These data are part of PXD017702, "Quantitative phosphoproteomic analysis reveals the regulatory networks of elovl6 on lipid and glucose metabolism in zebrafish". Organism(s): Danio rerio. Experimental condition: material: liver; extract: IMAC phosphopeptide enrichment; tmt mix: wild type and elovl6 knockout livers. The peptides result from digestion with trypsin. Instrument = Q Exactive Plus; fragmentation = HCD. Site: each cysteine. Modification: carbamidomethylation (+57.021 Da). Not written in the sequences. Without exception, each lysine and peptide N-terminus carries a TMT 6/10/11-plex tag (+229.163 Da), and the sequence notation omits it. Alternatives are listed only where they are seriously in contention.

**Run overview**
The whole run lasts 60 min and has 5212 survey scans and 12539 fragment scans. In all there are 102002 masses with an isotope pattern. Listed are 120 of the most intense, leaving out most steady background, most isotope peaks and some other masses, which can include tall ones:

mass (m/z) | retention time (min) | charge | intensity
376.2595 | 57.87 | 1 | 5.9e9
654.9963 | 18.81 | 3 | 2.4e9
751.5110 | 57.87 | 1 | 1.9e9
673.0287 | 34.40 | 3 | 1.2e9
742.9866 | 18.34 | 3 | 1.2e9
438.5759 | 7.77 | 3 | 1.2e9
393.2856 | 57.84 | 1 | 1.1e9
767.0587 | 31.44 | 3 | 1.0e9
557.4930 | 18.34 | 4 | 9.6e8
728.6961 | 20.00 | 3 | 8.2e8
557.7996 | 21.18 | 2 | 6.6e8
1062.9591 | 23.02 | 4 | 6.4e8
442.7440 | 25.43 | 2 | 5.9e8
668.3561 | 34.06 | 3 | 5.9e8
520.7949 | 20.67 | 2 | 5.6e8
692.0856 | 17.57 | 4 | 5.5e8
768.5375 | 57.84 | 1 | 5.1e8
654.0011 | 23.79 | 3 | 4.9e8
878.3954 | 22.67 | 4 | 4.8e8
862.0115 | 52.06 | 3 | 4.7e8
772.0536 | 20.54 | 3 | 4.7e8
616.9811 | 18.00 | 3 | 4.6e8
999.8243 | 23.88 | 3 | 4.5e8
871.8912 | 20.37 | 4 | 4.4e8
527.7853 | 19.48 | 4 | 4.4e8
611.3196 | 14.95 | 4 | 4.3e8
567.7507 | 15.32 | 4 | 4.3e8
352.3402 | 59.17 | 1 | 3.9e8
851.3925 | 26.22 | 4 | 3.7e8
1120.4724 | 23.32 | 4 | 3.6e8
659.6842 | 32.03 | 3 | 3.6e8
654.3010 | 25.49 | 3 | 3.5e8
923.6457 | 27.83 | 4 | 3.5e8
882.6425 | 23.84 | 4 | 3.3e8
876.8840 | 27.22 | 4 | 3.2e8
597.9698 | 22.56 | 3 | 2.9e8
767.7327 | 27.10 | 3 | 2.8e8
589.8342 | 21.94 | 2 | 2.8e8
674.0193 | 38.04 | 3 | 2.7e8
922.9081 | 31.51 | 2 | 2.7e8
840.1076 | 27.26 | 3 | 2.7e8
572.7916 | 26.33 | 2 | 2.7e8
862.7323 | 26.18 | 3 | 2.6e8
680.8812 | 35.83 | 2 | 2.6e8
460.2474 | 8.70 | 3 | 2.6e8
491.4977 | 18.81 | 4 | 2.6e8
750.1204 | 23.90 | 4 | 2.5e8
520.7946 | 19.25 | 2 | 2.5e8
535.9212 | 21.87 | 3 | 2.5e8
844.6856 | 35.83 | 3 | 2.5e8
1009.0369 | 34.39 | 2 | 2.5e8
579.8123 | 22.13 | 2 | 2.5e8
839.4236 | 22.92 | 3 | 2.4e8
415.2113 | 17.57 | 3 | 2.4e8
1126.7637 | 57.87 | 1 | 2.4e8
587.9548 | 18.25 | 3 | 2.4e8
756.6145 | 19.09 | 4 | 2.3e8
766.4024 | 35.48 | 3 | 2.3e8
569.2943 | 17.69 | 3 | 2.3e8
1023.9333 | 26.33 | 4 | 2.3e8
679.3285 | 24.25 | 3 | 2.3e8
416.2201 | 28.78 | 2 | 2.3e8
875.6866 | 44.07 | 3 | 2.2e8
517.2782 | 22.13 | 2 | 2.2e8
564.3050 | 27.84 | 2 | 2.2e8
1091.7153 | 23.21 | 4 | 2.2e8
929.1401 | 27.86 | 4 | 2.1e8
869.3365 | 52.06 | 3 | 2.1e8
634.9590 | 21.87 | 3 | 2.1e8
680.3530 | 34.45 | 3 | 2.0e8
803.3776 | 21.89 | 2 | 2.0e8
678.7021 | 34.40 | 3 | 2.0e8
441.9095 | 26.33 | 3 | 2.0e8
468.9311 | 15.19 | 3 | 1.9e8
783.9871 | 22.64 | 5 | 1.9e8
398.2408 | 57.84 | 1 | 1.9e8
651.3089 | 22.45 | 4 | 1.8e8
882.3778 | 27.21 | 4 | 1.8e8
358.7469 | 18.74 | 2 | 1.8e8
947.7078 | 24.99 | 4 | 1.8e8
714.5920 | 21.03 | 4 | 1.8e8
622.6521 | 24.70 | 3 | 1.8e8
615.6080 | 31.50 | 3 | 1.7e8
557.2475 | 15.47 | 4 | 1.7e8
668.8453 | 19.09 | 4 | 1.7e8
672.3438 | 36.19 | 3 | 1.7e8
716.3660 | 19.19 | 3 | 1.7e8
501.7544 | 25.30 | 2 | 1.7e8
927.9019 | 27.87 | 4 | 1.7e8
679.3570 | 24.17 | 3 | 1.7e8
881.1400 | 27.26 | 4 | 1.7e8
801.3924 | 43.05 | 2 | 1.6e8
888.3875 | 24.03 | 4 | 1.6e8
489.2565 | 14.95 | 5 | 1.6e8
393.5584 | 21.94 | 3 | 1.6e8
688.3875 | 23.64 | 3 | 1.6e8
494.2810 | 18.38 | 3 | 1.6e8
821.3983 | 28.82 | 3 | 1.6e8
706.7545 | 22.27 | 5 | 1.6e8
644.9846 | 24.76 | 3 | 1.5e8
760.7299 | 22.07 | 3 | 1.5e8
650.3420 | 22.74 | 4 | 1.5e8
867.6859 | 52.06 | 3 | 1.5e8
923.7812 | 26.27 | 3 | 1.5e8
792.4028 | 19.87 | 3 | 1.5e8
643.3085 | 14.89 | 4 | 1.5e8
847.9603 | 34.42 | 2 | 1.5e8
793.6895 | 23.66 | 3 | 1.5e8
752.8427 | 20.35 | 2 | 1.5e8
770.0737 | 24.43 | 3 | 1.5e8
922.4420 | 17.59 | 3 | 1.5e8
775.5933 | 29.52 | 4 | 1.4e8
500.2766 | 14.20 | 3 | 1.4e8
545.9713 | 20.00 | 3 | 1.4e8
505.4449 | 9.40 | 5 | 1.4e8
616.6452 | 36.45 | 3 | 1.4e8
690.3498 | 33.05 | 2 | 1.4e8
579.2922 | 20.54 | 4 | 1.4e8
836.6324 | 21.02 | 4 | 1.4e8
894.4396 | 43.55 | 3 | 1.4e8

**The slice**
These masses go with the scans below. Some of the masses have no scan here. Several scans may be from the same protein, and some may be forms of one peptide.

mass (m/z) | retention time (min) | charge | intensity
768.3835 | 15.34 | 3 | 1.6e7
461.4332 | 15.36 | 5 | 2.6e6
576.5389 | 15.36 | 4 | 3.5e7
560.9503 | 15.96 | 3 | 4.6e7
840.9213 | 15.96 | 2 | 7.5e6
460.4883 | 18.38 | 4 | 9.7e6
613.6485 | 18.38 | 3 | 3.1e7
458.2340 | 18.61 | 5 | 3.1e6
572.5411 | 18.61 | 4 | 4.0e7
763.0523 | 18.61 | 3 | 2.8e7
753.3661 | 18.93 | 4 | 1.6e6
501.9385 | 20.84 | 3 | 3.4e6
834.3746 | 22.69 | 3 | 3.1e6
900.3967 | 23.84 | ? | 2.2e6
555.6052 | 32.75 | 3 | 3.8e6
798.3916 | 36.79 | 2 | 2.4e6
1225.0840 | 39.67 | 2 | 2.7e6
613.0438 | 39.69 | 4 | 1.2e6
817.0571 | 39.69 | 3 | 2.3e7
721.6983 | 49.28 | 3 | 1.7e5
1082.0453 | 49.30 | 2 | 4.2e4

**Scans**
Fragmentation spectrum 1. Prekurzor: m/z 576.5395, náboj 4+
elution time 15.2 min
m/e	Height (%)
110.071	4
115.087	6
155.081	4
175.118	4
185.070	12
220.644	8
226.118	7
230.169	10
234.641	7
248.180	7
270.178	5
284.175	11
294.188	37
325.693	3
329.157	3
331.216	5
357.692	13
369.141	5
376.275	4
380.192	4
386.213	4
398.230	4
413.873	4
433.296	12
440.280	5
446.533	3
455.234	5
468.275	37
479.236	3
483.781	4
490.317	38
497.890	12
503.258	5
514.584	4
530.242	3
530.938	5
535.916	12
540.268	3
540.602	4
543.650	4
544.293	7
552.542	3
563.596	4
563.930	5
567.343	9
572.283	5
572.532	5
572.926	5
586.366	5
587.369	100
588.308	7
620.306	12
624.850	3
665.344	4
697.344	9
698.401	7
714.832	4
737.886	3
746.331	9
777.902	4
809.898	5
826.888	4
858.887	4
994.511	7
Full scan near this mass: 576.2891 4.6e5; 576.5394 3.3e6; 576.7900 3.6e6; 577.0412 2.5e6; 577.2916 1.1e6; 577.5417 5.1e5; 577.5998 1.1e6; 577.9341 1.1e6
Explained peaks:
* 376.275 = y_1 +K
* 433.296 = y_2 +G
* 490.317 = y_3 +G
* 587.369 = y_4 +P
* 294.188 = y_4^2+
* 483.781 = y_8^2+
* 331.216 = b_1 +T
* 468.275 = b_2 +H
* 234.641 = b_2^2+
* 567.343 = b_3 +V
* 284.175 = b_3^2+
* 357.692 = b_4^2+ +M(ox)
* 479.236 = b_6^2+ +QD
* 446.533 = b_9^3+ +GRS(ph)
* 746.331 = b_11^2+ +PG
* 497.890 = b_11^3+
* 530.242 = b_12^3+ +P
* 858.887 = b_13^2+ +Q
* 572.926 = b_13^3+
* 698.401 = y_5-17
* 398.230 = y_6-17^2+
* 624.850 = y_11-98^2+
* 620.306 = b_9-98^2+
* 697.344 = b_11-98^2+
* 809.898 = b_13-98^2+
* 440.280 = a_2
* 572.283 = prec-17^4+
* 155.081 = int. PG
* 226.118 = int. PQ
* 329.157 = int. DGR
* 380.192 = int. PGPQ
* 110.071 = imm(H)
* 230.169 = tag ion
* 572.532 = prec-17^4+ isotope
Candidate: THVM(ox)QDGRS(ph)PGPQPGGK [very strong]

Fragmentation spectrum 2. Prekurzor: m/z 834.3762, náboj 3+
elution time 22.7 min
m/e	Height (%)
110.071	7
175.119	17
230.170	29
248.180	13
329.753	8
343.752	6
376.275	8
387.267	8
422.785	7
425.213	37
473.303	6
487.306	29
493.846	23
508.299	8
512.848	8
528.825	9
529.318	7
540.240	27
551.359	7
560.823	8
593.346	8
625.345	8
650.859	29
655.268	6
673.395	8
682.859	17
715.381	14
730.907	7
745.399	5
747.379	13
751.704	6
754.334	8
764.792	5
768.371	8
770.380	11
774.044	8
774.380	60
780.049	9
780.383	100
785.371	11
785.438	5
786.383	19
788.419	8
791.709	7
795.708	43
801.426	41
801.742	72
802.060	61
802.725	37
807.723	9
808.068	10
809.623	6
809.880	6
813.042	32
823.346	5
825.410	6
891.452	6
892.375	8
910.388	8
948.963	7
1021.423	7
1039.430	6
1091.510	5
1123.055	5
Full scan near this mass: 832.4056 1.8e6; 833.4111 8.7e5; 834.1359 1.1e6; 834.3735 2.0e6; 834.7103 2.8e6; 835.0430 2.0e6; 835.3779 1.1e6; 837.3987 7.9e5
Explained peaks:
* 175.119 = y_1 +R
* 425.213 = y_3 +SY
* 540.240 = y_4 +D
* 655.268 = y_5 +D
* 754.334 = y_6 +V
* 343.752 = b_2^2+ +KV
* 387.267 = b_3^2+ +S
* 422.785 = b_4^2+ +A
* 487.306 = b_5^2+ +E
* 560.823 = b_6^2+ +M(ox)
* 625.345 = b_7^2+ +E
* 682.859 = b_8^2+ +D
* 747.379 = b_9^2+ +E
* 910.388 = y_8-98
* 1039.430 = y_9-98
* 825.410 = b_11-98^2+
* 813.042 = prec-64^3+
* 230.170 = tag ion
Candidate: KVSAEM(ox)EDESS(ph)VDDSYR [moderate]; or KVSAEM(ox)EDES(ph)SVDDSYR [very weak]
These differ only in where the modification sits.

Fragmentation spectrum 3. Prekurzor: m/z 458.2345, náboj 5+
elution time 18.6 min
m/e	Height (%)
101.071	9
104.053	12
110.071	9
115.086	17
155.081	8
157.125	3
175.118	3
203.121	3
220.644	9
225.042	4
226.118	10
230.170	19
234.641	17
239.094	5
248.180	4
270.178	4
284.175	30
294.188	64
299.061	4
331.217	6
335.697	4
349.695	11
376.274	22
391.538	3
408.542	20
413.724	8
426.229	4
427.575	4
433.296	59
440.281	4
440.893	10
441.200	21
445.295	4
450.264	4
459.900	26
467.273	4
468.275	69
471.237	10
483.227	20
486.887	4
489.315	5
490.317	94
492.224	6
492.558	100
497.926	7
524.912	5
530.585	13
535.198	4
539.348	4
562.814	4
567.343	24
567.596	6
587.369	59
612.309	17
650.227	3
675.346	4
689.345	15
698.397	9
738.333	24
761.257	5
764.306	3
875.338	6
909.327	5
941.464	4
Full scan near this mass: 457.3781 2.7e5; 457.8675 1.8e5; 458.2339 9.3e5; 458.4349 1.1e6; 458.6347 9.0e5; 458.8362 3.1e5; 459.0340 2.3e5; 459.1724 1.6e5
Against scan 1, the neutral mass is about 15.99 Da lighter. Shared peaks include scan 1's b_2^2+, b_3, b_3^2+, y_1, y_2, y_3, y_4 and y_4^2+. Moved by the same mass, divided by the ion's charge: scan 1's b_4^2+ to 349.695, b_6^2+ to 471.237, b_9^3+ to 441.200, b_11^2+ to 738.333, b_11^3+ to 492.558.
Explained peaks:
* 376.274 = y_1 +K
* 433.296 = y_2 +G
* 490.317 = y_3 +G
* 587.369 = y_4 +P
* 294.188 = y_4^2+
* 331.217 = b_1 +T
* 468.275 = b_2 +H
* 234.641 = b_2^2+
* 567.343 = b_3 +V
* 284.175 = b_3^2+
* 349.695 = b_4^2+ +M
* 413.724 = b_5^2+ +Q
* 941.464 = b_6 +D
* 471.237 = b_6^2+
* 441.200 = b_9^3+ +GRS(ph)
* 738.333 = b_11^2+ +PG
* 492.558 = b_11^3+
* 524.912 = b_12^3+ +P
* 567.596 = b_13^3+ +Q
* 450.264 = b_2-18
* 612.309 = b_9-98^2+
* 689.345 = b_11-98^2+
* 440.281 = a_2
* 539.348 = a_3
* 155.081 = int. PG
* 226.118 = int. PQ
* 101.071 = imm(Q)
* 104.053 = imm(M)
* 110.071 = imm(H)
* 230.170 = tag ion
Candidate: THVMQDGRS(ph)PGPQPGGK [very strong]

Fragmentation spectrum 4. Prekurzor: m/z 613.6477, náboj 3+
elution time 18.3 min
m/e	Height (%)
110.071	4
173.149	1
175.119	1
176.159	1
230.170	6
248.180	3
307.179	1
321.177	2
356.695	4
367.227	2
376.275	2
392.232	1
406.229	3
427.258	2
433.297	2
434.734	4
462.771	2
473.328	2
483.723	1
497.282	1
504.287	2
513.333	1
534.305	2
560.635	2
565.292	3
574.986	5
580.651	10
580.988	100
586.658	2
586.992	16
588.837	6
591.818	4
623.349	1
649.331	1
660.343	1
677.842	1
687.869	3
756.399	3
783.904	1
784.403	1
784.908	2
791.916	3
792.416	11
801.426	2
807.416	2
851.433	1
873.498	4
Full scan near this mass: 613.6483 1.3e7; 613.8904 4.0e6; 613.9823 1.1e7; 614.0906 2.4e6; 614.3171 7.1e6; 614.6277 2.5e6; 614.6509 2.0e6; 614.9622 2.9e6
Explained peaks:
* 376.275 = y_1 +K
* 433.297 = y_2 +G
* 873.498 = y_6
* 588.837 = y_8^2+ +FR
* 367.227 = b_1 +H
* 483.723 = b_5^2+
* 623.349 = y_9-98^2+
* 687.869 = y_10-98^2+
* 565.292 = b_3-98
* 434.734 = b_5-98^2+
* 580.988 = prec-98^3+
* 110.071 = imm(H)
* 230.170 = tag ion
Candidate: HES(ph)FRPNTQGK [very strong]

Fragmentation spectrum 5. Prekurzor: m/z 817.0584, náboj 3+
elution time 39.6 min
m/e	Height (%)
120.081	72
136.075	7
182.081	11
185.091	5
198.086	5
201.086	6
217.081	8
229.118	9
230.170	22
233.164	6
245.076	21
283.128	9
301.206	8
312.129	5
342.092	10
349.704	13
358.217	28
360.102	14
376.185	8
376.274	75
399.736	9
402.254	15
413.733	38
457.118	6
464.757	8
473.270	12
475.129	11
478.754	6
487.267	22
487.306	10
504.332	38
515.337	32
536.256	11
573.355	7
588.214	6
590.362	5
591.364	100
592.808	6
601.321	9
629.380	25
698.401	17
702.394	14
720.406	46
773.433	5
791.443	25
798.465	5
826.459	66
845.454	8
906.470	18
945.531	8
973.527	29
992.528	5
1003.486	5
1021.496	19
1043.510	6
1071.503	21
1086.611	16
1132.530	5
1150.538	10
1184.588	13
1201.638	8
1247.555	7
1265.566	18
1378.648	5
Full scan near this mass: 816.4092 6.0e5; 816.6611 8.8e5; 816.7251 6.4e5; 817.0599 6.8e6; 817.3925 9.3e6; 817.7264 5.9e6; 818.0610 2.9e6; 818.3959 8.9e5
Explained peaks:
* 376.274 = y_1 +K
* 504.332 = y_2 +Q
* 591.364 = y_3 +S
* 720.406 = y_4 +E
* 791.443 = y_5 +A
* 906.470 = y_6 +D
* 1021.496 = y_7 +D
* 1150.538 = y_8 +E
* 1265.566 = y_9 +D
* 1378.648 = y_10 +L
* 301.206 = b_1 +A
* 402.254 = b_2 +T
* 515.337 = b_3 +I
* 629.380 = b_4 +N
* 1071.503 = b_7 +S(ph)QF
* 1184.588 = b_8 +L
* 487.306 = y_2-17
* 573.355 = y_3-18
* 702.394 = y_4-18
* 773.433 = y_5-18
* 1003.486 = y_7-18
* 1132.530 = y_8-18
* 1247.555 = y_9-18
* 698.401 = b_5-98
* 826.459 = b_6-98
* 973.527 = b_7-98
* 1086.611 = b_8-98
* 1201.638 = b_9-98
* 1043.510 = a_7
* 201.086 = int. AE
* 217.081 = int. ES
* 229.118 = int. LD
* 245.076 = int. DE
* 342.092 = int. DED-18
* 360.102 = int. DED
* 376.185 = int. FLD
* 475.129 = int. DEDD
* 120.081 = imm(F)
* 230.170 = tag ion
Candidate: ATINS(ph)QFLDEDDAESQK [very strong]

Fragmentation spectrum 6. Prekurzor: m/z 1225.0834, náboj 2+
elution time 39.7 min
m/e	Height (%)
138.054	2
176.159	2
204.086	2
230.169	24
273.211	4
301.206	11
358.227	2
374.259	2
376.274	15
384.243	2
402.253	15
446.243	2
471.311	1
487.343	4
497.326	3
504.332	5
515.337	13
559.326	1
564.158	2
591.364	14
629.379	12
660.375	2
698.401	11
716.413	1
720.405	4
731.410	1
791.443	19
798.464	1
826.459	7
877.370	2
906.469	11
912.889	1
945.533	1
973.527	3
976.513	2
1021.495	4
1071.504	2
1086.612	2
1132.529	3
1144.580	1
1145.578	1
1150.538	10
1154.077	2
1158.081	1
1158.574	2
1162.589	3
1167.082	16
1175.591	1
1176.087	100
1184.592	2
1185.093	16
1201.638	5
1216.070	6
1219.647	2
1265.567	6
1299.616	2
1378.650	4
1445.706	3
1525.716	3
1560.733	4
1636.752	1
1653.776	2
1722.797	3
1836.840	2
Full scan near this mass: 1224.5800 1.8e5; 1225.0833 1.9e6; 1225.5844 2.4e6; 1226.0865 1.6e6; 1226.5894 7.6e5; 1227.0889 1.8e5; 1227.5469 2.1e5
The same neutral mass as scan 5, at another charge and at about the same time. The peaks in common include that scan's y_3, y_4, y_5, y_6, y_7, y_8, y_9 and y_10.
Explained peaks:
* 376.274 = y_1 +K
* 504.332 = y_2 +Q
* 591.364 = y_3 +S
* 720.405 = y_4 +E
* 791.443 = y_5 +A
* 906.469 = y_6 +D
* 1021.495 = y_7 +D
* 1150.538 = y_8 +E
* 1265.567 = y_9 +D
* 1378.650 = y_10 +L
* 1525.716 = y_11 +F
* 1653.776 = y_12 +Q
* 301.206 = b_1 +A
* 402.253 = b_2 +T
* 515.337 = b_3 +I
* 629.379 = b_4 +N
* 1071.504 = b_7 +S(ph)QF
* 1184.592 = b_8 +L
* 1299.616 = b_9 +D
* 1132.529 = y_8-18
* 1636.752 = y_12-17
* 1722.797 = y_13-98
* 1836.840 = y_14-98
* 384.243 = b_2-18
* 497.326 = b_3-18
* 698.401 = b_5-98
* 826.459 = b_6-98
* 973.527 = b_7-98
* 1086.612 = b_8-98
* 1201.638 = b_9-98
* 1445.706 = b_11-98
* 1560.733 = b_12-98
* 273.211 = a_1
* 374.259 = a_2
* 487.343 = a_3
* 1176.087 = prec-98^2+
* 1216.070 = prec-18^2+
* 230.169 = tag ion
Candidate: ATINS(ph)QFLDEDDAESQK [very strong]

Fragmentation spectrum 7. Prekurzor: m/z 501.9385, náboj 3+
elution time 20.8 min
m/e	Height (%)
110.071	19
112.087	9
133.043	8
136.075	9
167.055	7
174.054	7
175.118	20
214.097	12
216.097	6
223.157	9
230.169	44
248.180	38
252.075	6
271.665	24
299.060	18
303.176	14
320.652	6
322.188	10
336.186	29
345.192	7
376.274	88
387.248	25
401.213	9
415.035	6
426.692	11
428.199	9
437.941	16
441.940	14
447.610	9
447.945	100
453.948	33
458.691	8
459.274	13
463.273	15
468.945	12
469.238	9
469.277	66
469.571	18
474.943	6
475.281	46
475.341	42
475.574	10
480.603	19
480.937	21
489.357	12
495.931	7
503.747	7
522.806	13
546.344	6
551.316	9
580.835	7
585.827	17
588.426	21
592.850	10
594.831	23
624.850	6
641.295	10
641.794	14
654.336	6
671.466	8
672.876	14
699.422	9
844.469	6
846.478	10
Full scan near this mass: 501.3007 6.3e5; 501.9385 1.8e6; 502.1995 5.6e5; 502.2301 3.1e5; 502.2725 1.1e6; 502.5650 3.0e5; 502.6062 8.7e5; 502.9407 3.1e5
Explained peaks:
* 376.274 = y_1 +K
* 475.341 = y_2 +V
* 588.426 = y_3 +L
* 320.652 = b_3^2+ +RSS(ph)
* 458.691 = b_5^2+ +EM(ox)
* 671.466 = y_4-64
* 271.665 = b_3-98^2+
* 336.186 = b_4-98^2+
* 469.277 = prec-98^3+
* 480.603 = prec-64^3+
* 495.931 = prec-18^3+
* 112.087 = imm(R-17)
* 230.169 = tag ion
* 480.937 = prec-64^3+ isotope
Candidate: RSS(ph)EM(ox)LVK [moderate]; or RS(ph)SEM(ox)LVK [very weak]
These differ only in where the modification sits.

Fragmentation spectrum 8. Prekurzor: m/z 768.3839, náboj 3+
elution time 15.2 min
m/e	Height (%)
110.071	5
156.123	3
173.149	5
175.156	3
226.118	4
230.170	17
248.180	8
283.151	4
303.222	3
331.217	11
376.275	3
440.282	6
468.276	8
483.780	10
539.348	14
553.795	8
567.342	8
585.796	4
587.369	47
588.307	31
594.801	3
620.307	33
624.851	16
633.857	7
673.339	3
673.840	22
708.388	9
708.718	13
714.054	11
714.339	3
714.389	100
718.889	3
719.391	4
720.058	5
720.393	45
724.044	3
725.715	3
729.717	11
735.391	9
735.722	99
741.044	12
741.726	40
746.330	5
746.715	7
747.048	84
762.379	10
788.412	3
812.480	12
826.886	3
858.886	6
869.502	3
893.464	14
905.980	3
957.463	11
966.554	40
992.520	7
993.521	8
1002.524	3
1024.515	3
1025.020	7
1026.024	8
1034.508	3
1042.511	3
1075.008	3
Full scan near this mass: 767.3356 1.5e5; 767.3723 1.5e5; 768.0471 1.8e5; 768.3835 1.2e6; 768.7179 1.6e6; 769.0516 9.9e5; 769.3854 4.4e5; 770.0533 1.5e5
Same neutral mass as scan 1, at another charge and at about the same time. The peaks in common include scan 1's b_1, b_2, b_3, b_11^2+, b_13^2+, y_1, y_4 and y_8^2+.
Explained peaks:
* 376.275 = y_1 +K
* 587.369 = y_4 +PGG
* 812.480 = y_6 +PQ
* 869.502 = y_7 +G
* 966.554 = y_8 +P
* 483.780 = y_8^2+
* 673.840 = y_11^2+ +GRS(ph)
* 331.217 = b_1 +T
* 468.276 = b_2 +H
* 567.342 = b_3 +V
* 957.463 = b_6 +M(ox)QD
* 585.796 = b_8^2+ +GR
* 746.330 = b_11^2+ +S(ph)PG
* 858.886 = b_13^2+ +PQ
* 624.851 = y_11-98^2+
* 893.464 = b_6-64
* 620.307 = b_9-98^2+
* 303.222 = a_1
* 440.282 = a_2
* 539.348 = a_3
* 735.722 = prec-98^3+
* 747.048 = prec-64^3+
* 762.379 = prec-18^3+
* 226.118 = int. PQ
* 110.071 = imm(H)
* 230.170 = tag ion
Candidate: THVM(ox)QDGRS(ph)PGPQPGGK [very strong]

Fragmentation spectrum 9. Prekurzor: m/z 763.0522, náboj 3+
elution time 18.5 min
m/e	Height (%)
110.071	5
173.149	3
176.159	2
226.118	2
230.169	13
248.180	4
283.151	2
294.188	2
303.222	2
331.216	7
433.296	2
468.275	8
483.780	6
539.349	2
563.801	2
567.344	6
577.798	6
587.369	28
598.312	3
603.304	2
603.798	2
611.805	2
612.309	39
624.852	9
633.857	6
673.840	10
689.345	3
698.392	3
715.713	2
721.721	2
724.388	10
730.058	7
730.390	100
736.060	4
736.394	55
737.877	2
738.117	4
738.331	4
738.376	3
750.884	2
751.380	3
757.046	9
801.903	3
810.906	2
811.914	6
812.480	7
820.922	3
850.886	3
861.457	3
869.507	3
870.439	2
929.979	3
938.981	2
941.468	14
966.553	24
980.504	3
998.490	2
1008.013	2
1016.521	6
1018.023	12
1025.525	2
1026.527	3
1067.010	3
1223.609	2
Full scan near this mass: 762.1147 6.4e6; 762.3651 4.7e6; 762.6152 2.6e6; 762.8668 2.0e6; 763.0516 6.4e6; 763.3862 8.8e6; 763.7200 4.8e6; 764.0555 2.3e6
The same neutral mass as scan 3, in a different charge state and at about the same time. Shared peaks include scan 3's b_1, b_2, b_3, b_6, b_11^2+, y_2, y_4 and y_4^2+.
Explained peaks:
* 433.296 = y_2 +GK
* 587.369 = y_4 +PG
* 294.188 = y_4^2+
* 812.480 = y_6 +PQ
* 869.507 = y_7 +G
* 966.553 = y_8 +P
* 483.780 = y_8^2+
* 673.840 = y_11^2+ +GRS(ph)
* 331.216 = b_1 +T
* 468.275 = b_2 +H
* 567.344 = b_3 +V
* 941.468 = b_6 +MQD
* 998.490 = b_7 +G
* 577.798 = b_8^2+ +R
* 738.331 = b_11^2+ +S(ph)PG
* 850.886 = b_13^2+ +PQ
* 624.852 = y_11-98^2+
* 811.914 = y_14-98^2+
* 929.979 = y_16-98^2+
* 1223.609 = b_9-98
* 612.309 = b_9-98^2+
* 689.345 = b_11-98^2+
* 737.877 = b_12-98^2+
* 801.903 = b_13-98^2+
* 303.222 = a_1
* 539.349 = a_3
* 730.390 = prec-98^3+
* 757.046 = prec-18^3+
* 226.118 = int. PQ
* 110.071 = imm(H)
* 230.169 = tag ion
* 738.376 = b_12-98^2+ isotope
Candidate: THVMQDGRS(ph)PGPQPGGK [very strong]

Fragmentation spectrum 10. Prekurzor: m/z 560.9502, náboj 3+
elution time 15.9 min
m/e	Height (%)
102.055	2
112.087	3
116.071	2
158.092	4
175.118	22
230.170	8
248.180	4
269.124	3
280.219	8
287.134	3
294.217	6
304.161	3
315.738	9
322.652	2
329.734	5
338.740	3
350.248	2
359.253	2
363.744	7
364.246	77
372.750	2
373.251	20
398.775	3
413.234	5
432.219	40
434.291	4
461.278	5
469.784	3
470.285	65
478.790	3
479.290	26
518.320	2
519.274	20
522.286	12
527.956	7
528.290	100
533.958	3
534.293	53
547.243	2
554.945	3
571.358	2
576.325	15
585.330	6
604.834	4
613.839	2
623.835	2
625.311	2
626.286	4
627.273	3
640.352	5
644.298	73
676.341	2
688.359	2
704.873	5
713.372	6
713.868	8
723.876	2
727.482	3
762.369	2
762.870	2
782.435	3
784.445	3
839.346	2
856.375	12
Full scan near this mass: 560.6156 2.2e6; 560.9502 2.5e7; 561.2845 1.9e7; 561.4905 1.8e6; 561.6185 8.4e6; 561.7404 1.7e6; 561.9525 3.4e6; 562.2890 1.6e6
Explained peaks:
* 175.118 = y_1 +R
* 304.161 = y_2 +E
* 432.219 = y_4 +GA
* 547.243 = y_5 +D
* 644.298 = y_6 +P
* 322.652 = y_6^2+
* 856.375 = y_8 +PD
* 294.217 = b_1^2+ +K
* 329.734 = b_2^2+ +A
* 413.234 = b_3^2+ +S(ph)
* 519.274 = b_5^2+ +PD
* 625.311 = b_7^2+ +PD
* 158.092 = y_1-17
* 287.134 = y_2-17
* 626.286 = y_6-18
* 627.273 = y_6-17
* 839.346 = y_8-17
* 727.482 = b_3-98
* 364.246 = b_3-98^2+
* 470.285 = b_5-98^2+
* 576.325 = b_7-98^2+
* 604.834 = b_8-98^2+
* 640.352 = b_9-98^2+
* 704.873 = b_10-98^2+
* 528.290 = prec-98^3+
* 554.945 = prec-18^3+
* 102.055 = imm(E)
* 112.087 = imm(R-17)
* 230.170 = tag ion
Candidate: KAS(ph)PDPDGAER [very strong]

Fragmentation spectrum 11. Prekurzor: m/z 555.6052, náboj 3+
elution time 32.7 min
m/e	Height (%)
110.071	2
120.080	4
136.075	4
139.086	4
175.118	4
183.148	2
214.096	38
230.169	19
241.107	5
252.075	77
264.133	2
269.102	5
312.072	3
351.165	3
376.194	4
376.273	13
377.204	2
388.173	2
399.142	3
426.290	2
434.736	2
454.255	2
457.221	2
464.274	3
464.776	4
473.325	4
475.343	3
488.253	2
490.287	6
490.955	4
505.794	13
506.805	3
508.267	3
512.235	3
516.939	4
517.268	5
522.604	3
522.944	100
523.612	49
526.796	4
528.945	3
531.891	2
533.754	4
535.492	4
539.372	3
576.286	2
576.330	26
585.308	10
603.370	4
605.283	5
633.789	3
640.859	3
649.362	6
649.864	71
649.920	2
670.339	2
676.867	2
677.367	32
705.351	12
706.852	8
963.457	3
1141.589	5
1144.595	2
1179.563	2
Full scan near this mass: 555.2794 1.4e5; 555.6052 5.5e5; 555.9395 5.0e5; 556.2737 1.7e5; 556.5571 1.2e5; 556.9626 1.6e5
Explained peaks: no assignments
Candidate: no reliable match

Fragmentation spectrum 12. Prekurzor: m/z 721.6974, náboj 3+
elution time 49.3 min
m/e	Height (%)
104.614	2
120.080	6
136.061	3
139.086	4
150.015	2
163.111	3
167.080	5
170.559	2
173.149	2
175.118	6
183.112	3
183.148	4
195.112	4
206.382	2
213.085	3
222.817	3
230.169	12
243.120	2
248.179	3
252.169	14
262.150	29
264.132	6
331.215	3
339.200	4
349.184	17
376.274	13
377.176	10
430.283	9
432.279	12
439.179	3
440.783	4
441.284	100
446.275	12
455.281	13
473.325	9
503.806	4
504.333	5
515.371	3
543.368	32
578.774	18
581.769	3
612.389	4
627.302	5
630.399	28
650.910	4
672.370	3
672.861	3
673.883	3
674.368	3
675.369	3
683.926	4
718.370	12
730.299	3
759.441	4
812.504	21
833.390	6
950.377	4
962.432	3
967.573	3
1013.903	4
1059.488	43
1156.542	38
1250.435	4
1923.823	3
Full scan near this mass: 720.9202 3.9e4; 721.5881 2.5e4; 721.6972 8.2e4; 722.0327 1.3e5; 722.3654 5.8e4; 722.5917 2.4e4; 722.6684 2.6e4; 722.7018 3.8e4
Explained peaks:
* 175.118 = y_1 +R
* 262.150 = y_2 +S
* 377.176 = y_3 +D
* 718.370 = y_6 +LLD
* 833.390 = y_7 +D
* 962.432 = y_8 +E
* 1059.488 = y_9 +P
* 1156.542 = y_10 +P
* 578.774 = y_10^2+
* 627.302 = y_11^2+ +P
* 331.215 = b_1 +T
* 430.283 = b_2 +V
* 543.368 = b_3 +L
* 630.399 = b_4 +S
* 612.389 = b_4-18
* 812.504 = b_6-98
* 515.371 = a_3
* 195.112 = int. PP
* 439.179 = int. PPED
* 230.169 = tag ion
Candidate: TVLSIS(ph)PPPEDLLDDSR [very strong]

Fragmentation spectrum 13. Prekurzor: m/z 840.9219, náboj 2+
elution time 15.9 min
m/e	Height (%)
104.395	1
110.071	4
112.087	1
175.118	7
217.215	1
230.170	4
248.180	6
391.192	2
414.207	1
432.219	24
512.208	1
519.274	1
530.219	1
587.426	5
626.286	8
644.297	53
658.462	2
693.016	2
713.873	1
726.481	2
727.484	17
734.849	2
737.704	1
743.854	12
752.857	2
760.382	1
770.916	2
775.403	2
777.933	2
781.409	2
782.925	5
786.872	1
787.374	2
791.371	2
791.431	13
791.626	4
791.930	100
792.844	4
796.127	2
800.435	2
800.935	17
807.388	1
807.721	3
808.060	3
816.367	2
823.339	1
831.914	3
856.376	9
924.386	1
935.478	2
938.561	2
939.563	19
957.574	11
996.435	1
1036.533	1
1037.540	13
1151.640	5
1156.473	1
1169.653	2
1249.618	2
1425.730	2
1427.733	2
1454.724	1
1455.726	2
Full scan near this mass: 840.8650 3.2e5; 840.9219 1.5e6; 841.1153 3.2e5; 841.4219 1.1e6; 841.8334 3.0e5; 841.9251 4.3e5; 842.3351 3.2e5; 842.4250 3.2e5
Same neutral mass as scan 10, in a different charge state and at about the same time. The peaks in common include that scan's b_5^2+, y_1, y_4, y_6 and y_8.
Explained peaks:
* 175.118 = y_1 +R
* 432.219 = y_4 +GAE
* 644.297 = y_6 +PD
* 856.376 = y_8 +PD
* 587.426 = b_1 +K
* 658.462 = b_2 +A
* 1037.540 = b_5 +S(ph)PD
* 519.274 = b_5^2+
* 1249.618 = b_7 +PD
* 414.207 = y_4-18
* 530.219 = y_5-17
* 626.286 = y_6-18
* 996.435 = y_10-98
* 727.484 = b_3-98
* 939.563 = b_5-98
* 1151.640 = b_7-98
* 791.930 = prec-98^2+
* 831.914 = prec-18^2+
* 112.087 = imm(R-17)
* 230.170 = tag ion
Candidate: KAS(ph)PDPDGAER [very strong]

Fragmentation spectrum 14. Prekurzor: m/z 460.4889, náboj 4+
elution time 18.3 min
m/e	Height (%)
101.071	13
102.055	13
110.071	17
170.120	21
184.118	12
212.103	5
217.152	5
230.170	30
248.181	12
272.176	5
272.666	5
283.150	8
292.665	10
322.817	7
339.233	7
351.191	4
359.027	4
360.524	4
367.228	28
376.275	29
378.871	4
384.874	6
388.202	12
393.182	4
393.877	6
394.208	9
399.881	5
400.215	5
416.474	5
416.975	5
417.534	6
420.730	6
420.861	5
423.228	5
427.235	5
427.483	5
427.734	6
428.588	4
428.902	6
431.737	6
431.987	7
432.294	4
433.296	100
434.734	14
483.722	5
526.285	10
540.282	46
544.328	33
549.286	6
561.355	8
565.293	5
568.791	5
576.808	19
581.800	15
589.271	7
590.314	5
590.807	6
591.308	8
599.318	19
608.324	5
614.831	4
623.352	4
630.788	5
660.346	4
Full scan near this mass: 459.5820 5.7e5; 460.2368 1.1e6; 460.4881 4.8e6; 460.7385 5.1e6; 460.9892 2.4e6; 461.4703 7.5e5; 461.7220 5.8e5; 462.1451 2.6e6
The same neutral mass as scan 4, in a different charge state and at about the same time. Recurring here: scan 4's b_1, b_5^2+, y_1 and y_2.
Explained peaks:
* 376.275 = y_1 +K
* 433.296 = y_2 +G
* 217.152 = y_2^2+
* 561.355 = y_3 +Q
* 367.228 = b_1 +H
* 184.118 = b_1^2+
* 483.722 = b_5^2+
* 322.817 = b_5^3+
* 589.271 = b_7^2+ +PN
* 393.182 = b_7^3+
* 544.328 = y_3-17
* 272.666 = y_3-17^2+
* 623.352 = y_9-98^2+
* 565.293 = b_3-98
* 283.150 = b_3-98^2+
* 434.734 = b_5-98^2+
* 540.282 = b_7-98^2+
* 590.807 = b_8-98^2+
* 630.788 = b_8-18^2+
* 339.233 = a_1
* 212.103 = int. PN
* 101.071 = imm(Q)
* 102.055 = imm(E)
* 110.071 = imm(H)
* 230.170 = tag ion
* 591.308 = b_8-98^2+ isotope
Candidate: HES(ph)FRPNTQGK [very strong]

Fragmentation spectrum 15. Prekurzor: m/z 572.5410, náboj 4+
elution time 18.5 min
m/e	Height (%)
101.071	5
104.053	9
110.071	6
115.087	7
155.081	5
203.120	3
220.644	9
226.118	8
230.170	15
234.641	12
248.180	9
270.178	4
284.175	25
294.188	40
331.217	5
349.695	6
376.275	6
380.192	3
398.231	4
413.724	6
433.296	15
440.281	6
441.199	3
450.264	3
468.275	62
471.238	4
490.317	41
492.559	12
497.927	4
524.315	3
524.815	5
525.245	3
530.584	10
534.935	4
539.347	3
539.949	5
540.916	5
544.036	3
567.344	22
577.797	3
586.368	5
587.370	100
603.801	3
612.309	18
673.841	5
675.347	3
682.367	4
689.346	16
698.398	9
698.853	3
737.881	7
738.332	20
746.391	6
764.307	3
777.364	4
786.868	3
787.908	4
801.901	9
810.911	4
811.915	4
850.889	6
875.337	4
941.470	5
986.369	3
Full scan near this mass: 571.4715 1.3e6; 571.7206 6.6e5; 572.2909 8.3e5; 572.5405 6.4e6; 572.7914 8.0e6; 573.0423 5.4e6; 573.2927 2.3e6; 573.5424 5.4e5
The same neutral mass as scan 9, at another charge and at about the same time. Shared peaks include scan 9's b_6, b_8^2+, b_11^2+, b_13^2+, y_2, y_4, y_4^2+ and y_11^2+.
Explained peaks:
* 376.275 = y_1 +K
* 433.296 = y_2 +G
* 490.317 = y_3 +G
* 587.370 = y_4 +P
* 294.188 = y_4^2+
* 673.841 = y_11^2+
* 331.217 = b_1 +T
* 468.275 = b_2 +H
* 234.641 = b_2^2+
* 567.344 = b_3 +V
* 284.175 = b_3^2+
* 349.695 = b_4^2+ +M
* 413.724 = b_5^2+ +Q
* 941.470 = b_6 +D
* 471.238 = b_6^2+
* 577.797 = b_8^2+ +GR
* 441.199 = b_9^3+ +S(ph)
* 738.332 = b_11^2+ +PG
* 492.559 = b_11^3+
* 786.868 = b_12^2+ +P
* 850.889 = b_13^2+ +Q
* 398.231 = y_6-17^2+
* 682.367 = y_12-98^2+
* 746.391 = y_13-98^2+
* 811.915 = y_14-98^2+
* 450.264 = b_2-18
* 612.309 = b_9-98^2+
* 689.346 = b_11-98^2+
* 801.901 = b_13-98^2+
* 440.281 = a_2
* 539.347 = a_3
* 155.081 = int. PG
* 226.118 = int. PQ
* 380.192 = int. PGPQ
* 101.071 = imm(Q)
* 104.053 = imm(M)
* 110.071 = imm(H)
* 230.170 = tag ion
Candidate: THVMQDGRS(ph)PGPQPGGK [very strong]

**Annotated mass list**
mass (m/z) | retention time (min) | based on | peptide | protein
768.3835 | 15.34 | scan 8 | THVM(ox)QDGRS(ph)PGPQPGGK | irf2bp1
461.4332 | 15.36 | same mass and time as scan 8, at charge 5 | THVM(ox)QDGRS(ph)PGPQPGGK | irf2bp1
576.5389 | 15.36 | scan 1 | THVM(ox)QDGRS(ph)PGPQPGGK | irf2bp1
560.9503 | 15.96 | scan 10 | KAS(ph)PDPDGAER | irf2bp1
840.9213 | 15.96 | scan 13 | KAS(ph)PDPDGAER | irf2bp1
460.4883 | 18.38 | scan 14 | HES(ph)FRPNTQGK | appl1
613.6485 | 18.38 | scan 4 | HES(ph)FRPNTQGK | appl1
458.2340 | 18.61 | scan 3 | THVMQDGRS(ph)PGPQPGGK | irf2bp1
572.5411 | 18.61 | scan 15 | THVMQDGRS(ph)PGPQPGGK | irf2bp1
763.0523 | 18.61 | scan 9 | THVMQDGRS(ph)PGPQPGGK | irf2bp1
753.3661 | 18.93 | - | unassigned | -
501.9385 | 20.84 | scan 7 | RSS(ph)EM(ox)LVK (site uncertain) | klc2
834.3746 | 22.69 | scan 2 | KVSAEM(ox)EDESS(ph)VDDSYR (site uncertain) | slc38a4
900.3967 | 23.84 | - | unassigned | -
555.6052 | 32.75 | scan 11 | unassigned | -
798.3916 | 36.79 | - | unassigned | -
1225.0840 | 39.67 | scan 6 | ATINS(ph)QFLDEDDAESQK | slc38a4
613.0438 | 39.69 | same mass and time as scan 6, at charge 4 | ATINS(ph)QFLDEDDAESQK | slc38a4
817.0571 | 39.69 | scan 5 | ATINS(ph)QFLDEDDAESQK | slc38a4
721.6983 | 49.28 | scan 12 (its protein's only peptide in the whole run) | TVLSIS(ph)PPPEDLLDDSR | nfat5a (rests on one peptide)
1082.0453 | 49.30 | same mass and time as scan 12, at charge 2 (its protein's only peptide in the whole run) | TVLSIS(ph)PPPEDLLDDSR | nfat5a (rests on one peptide)

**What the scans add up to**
- Scans 1, 3, 8, 9, 10, 13 and 15: 2 peptides of Interferon regulatory factor 2-binding protein 1 (irf2bp1, Q1LV17). These scans cover residues 60-76 and 384-394 of its 605 residues.
- Scans 2, 5 and 6: 2 peptides of Sodium-coupled neutral amino acid transporter 4 isoform X1 (slc38a4, A0AC58J6E0). These scans cover residues 8-24 and 32-48 of its 538 residues.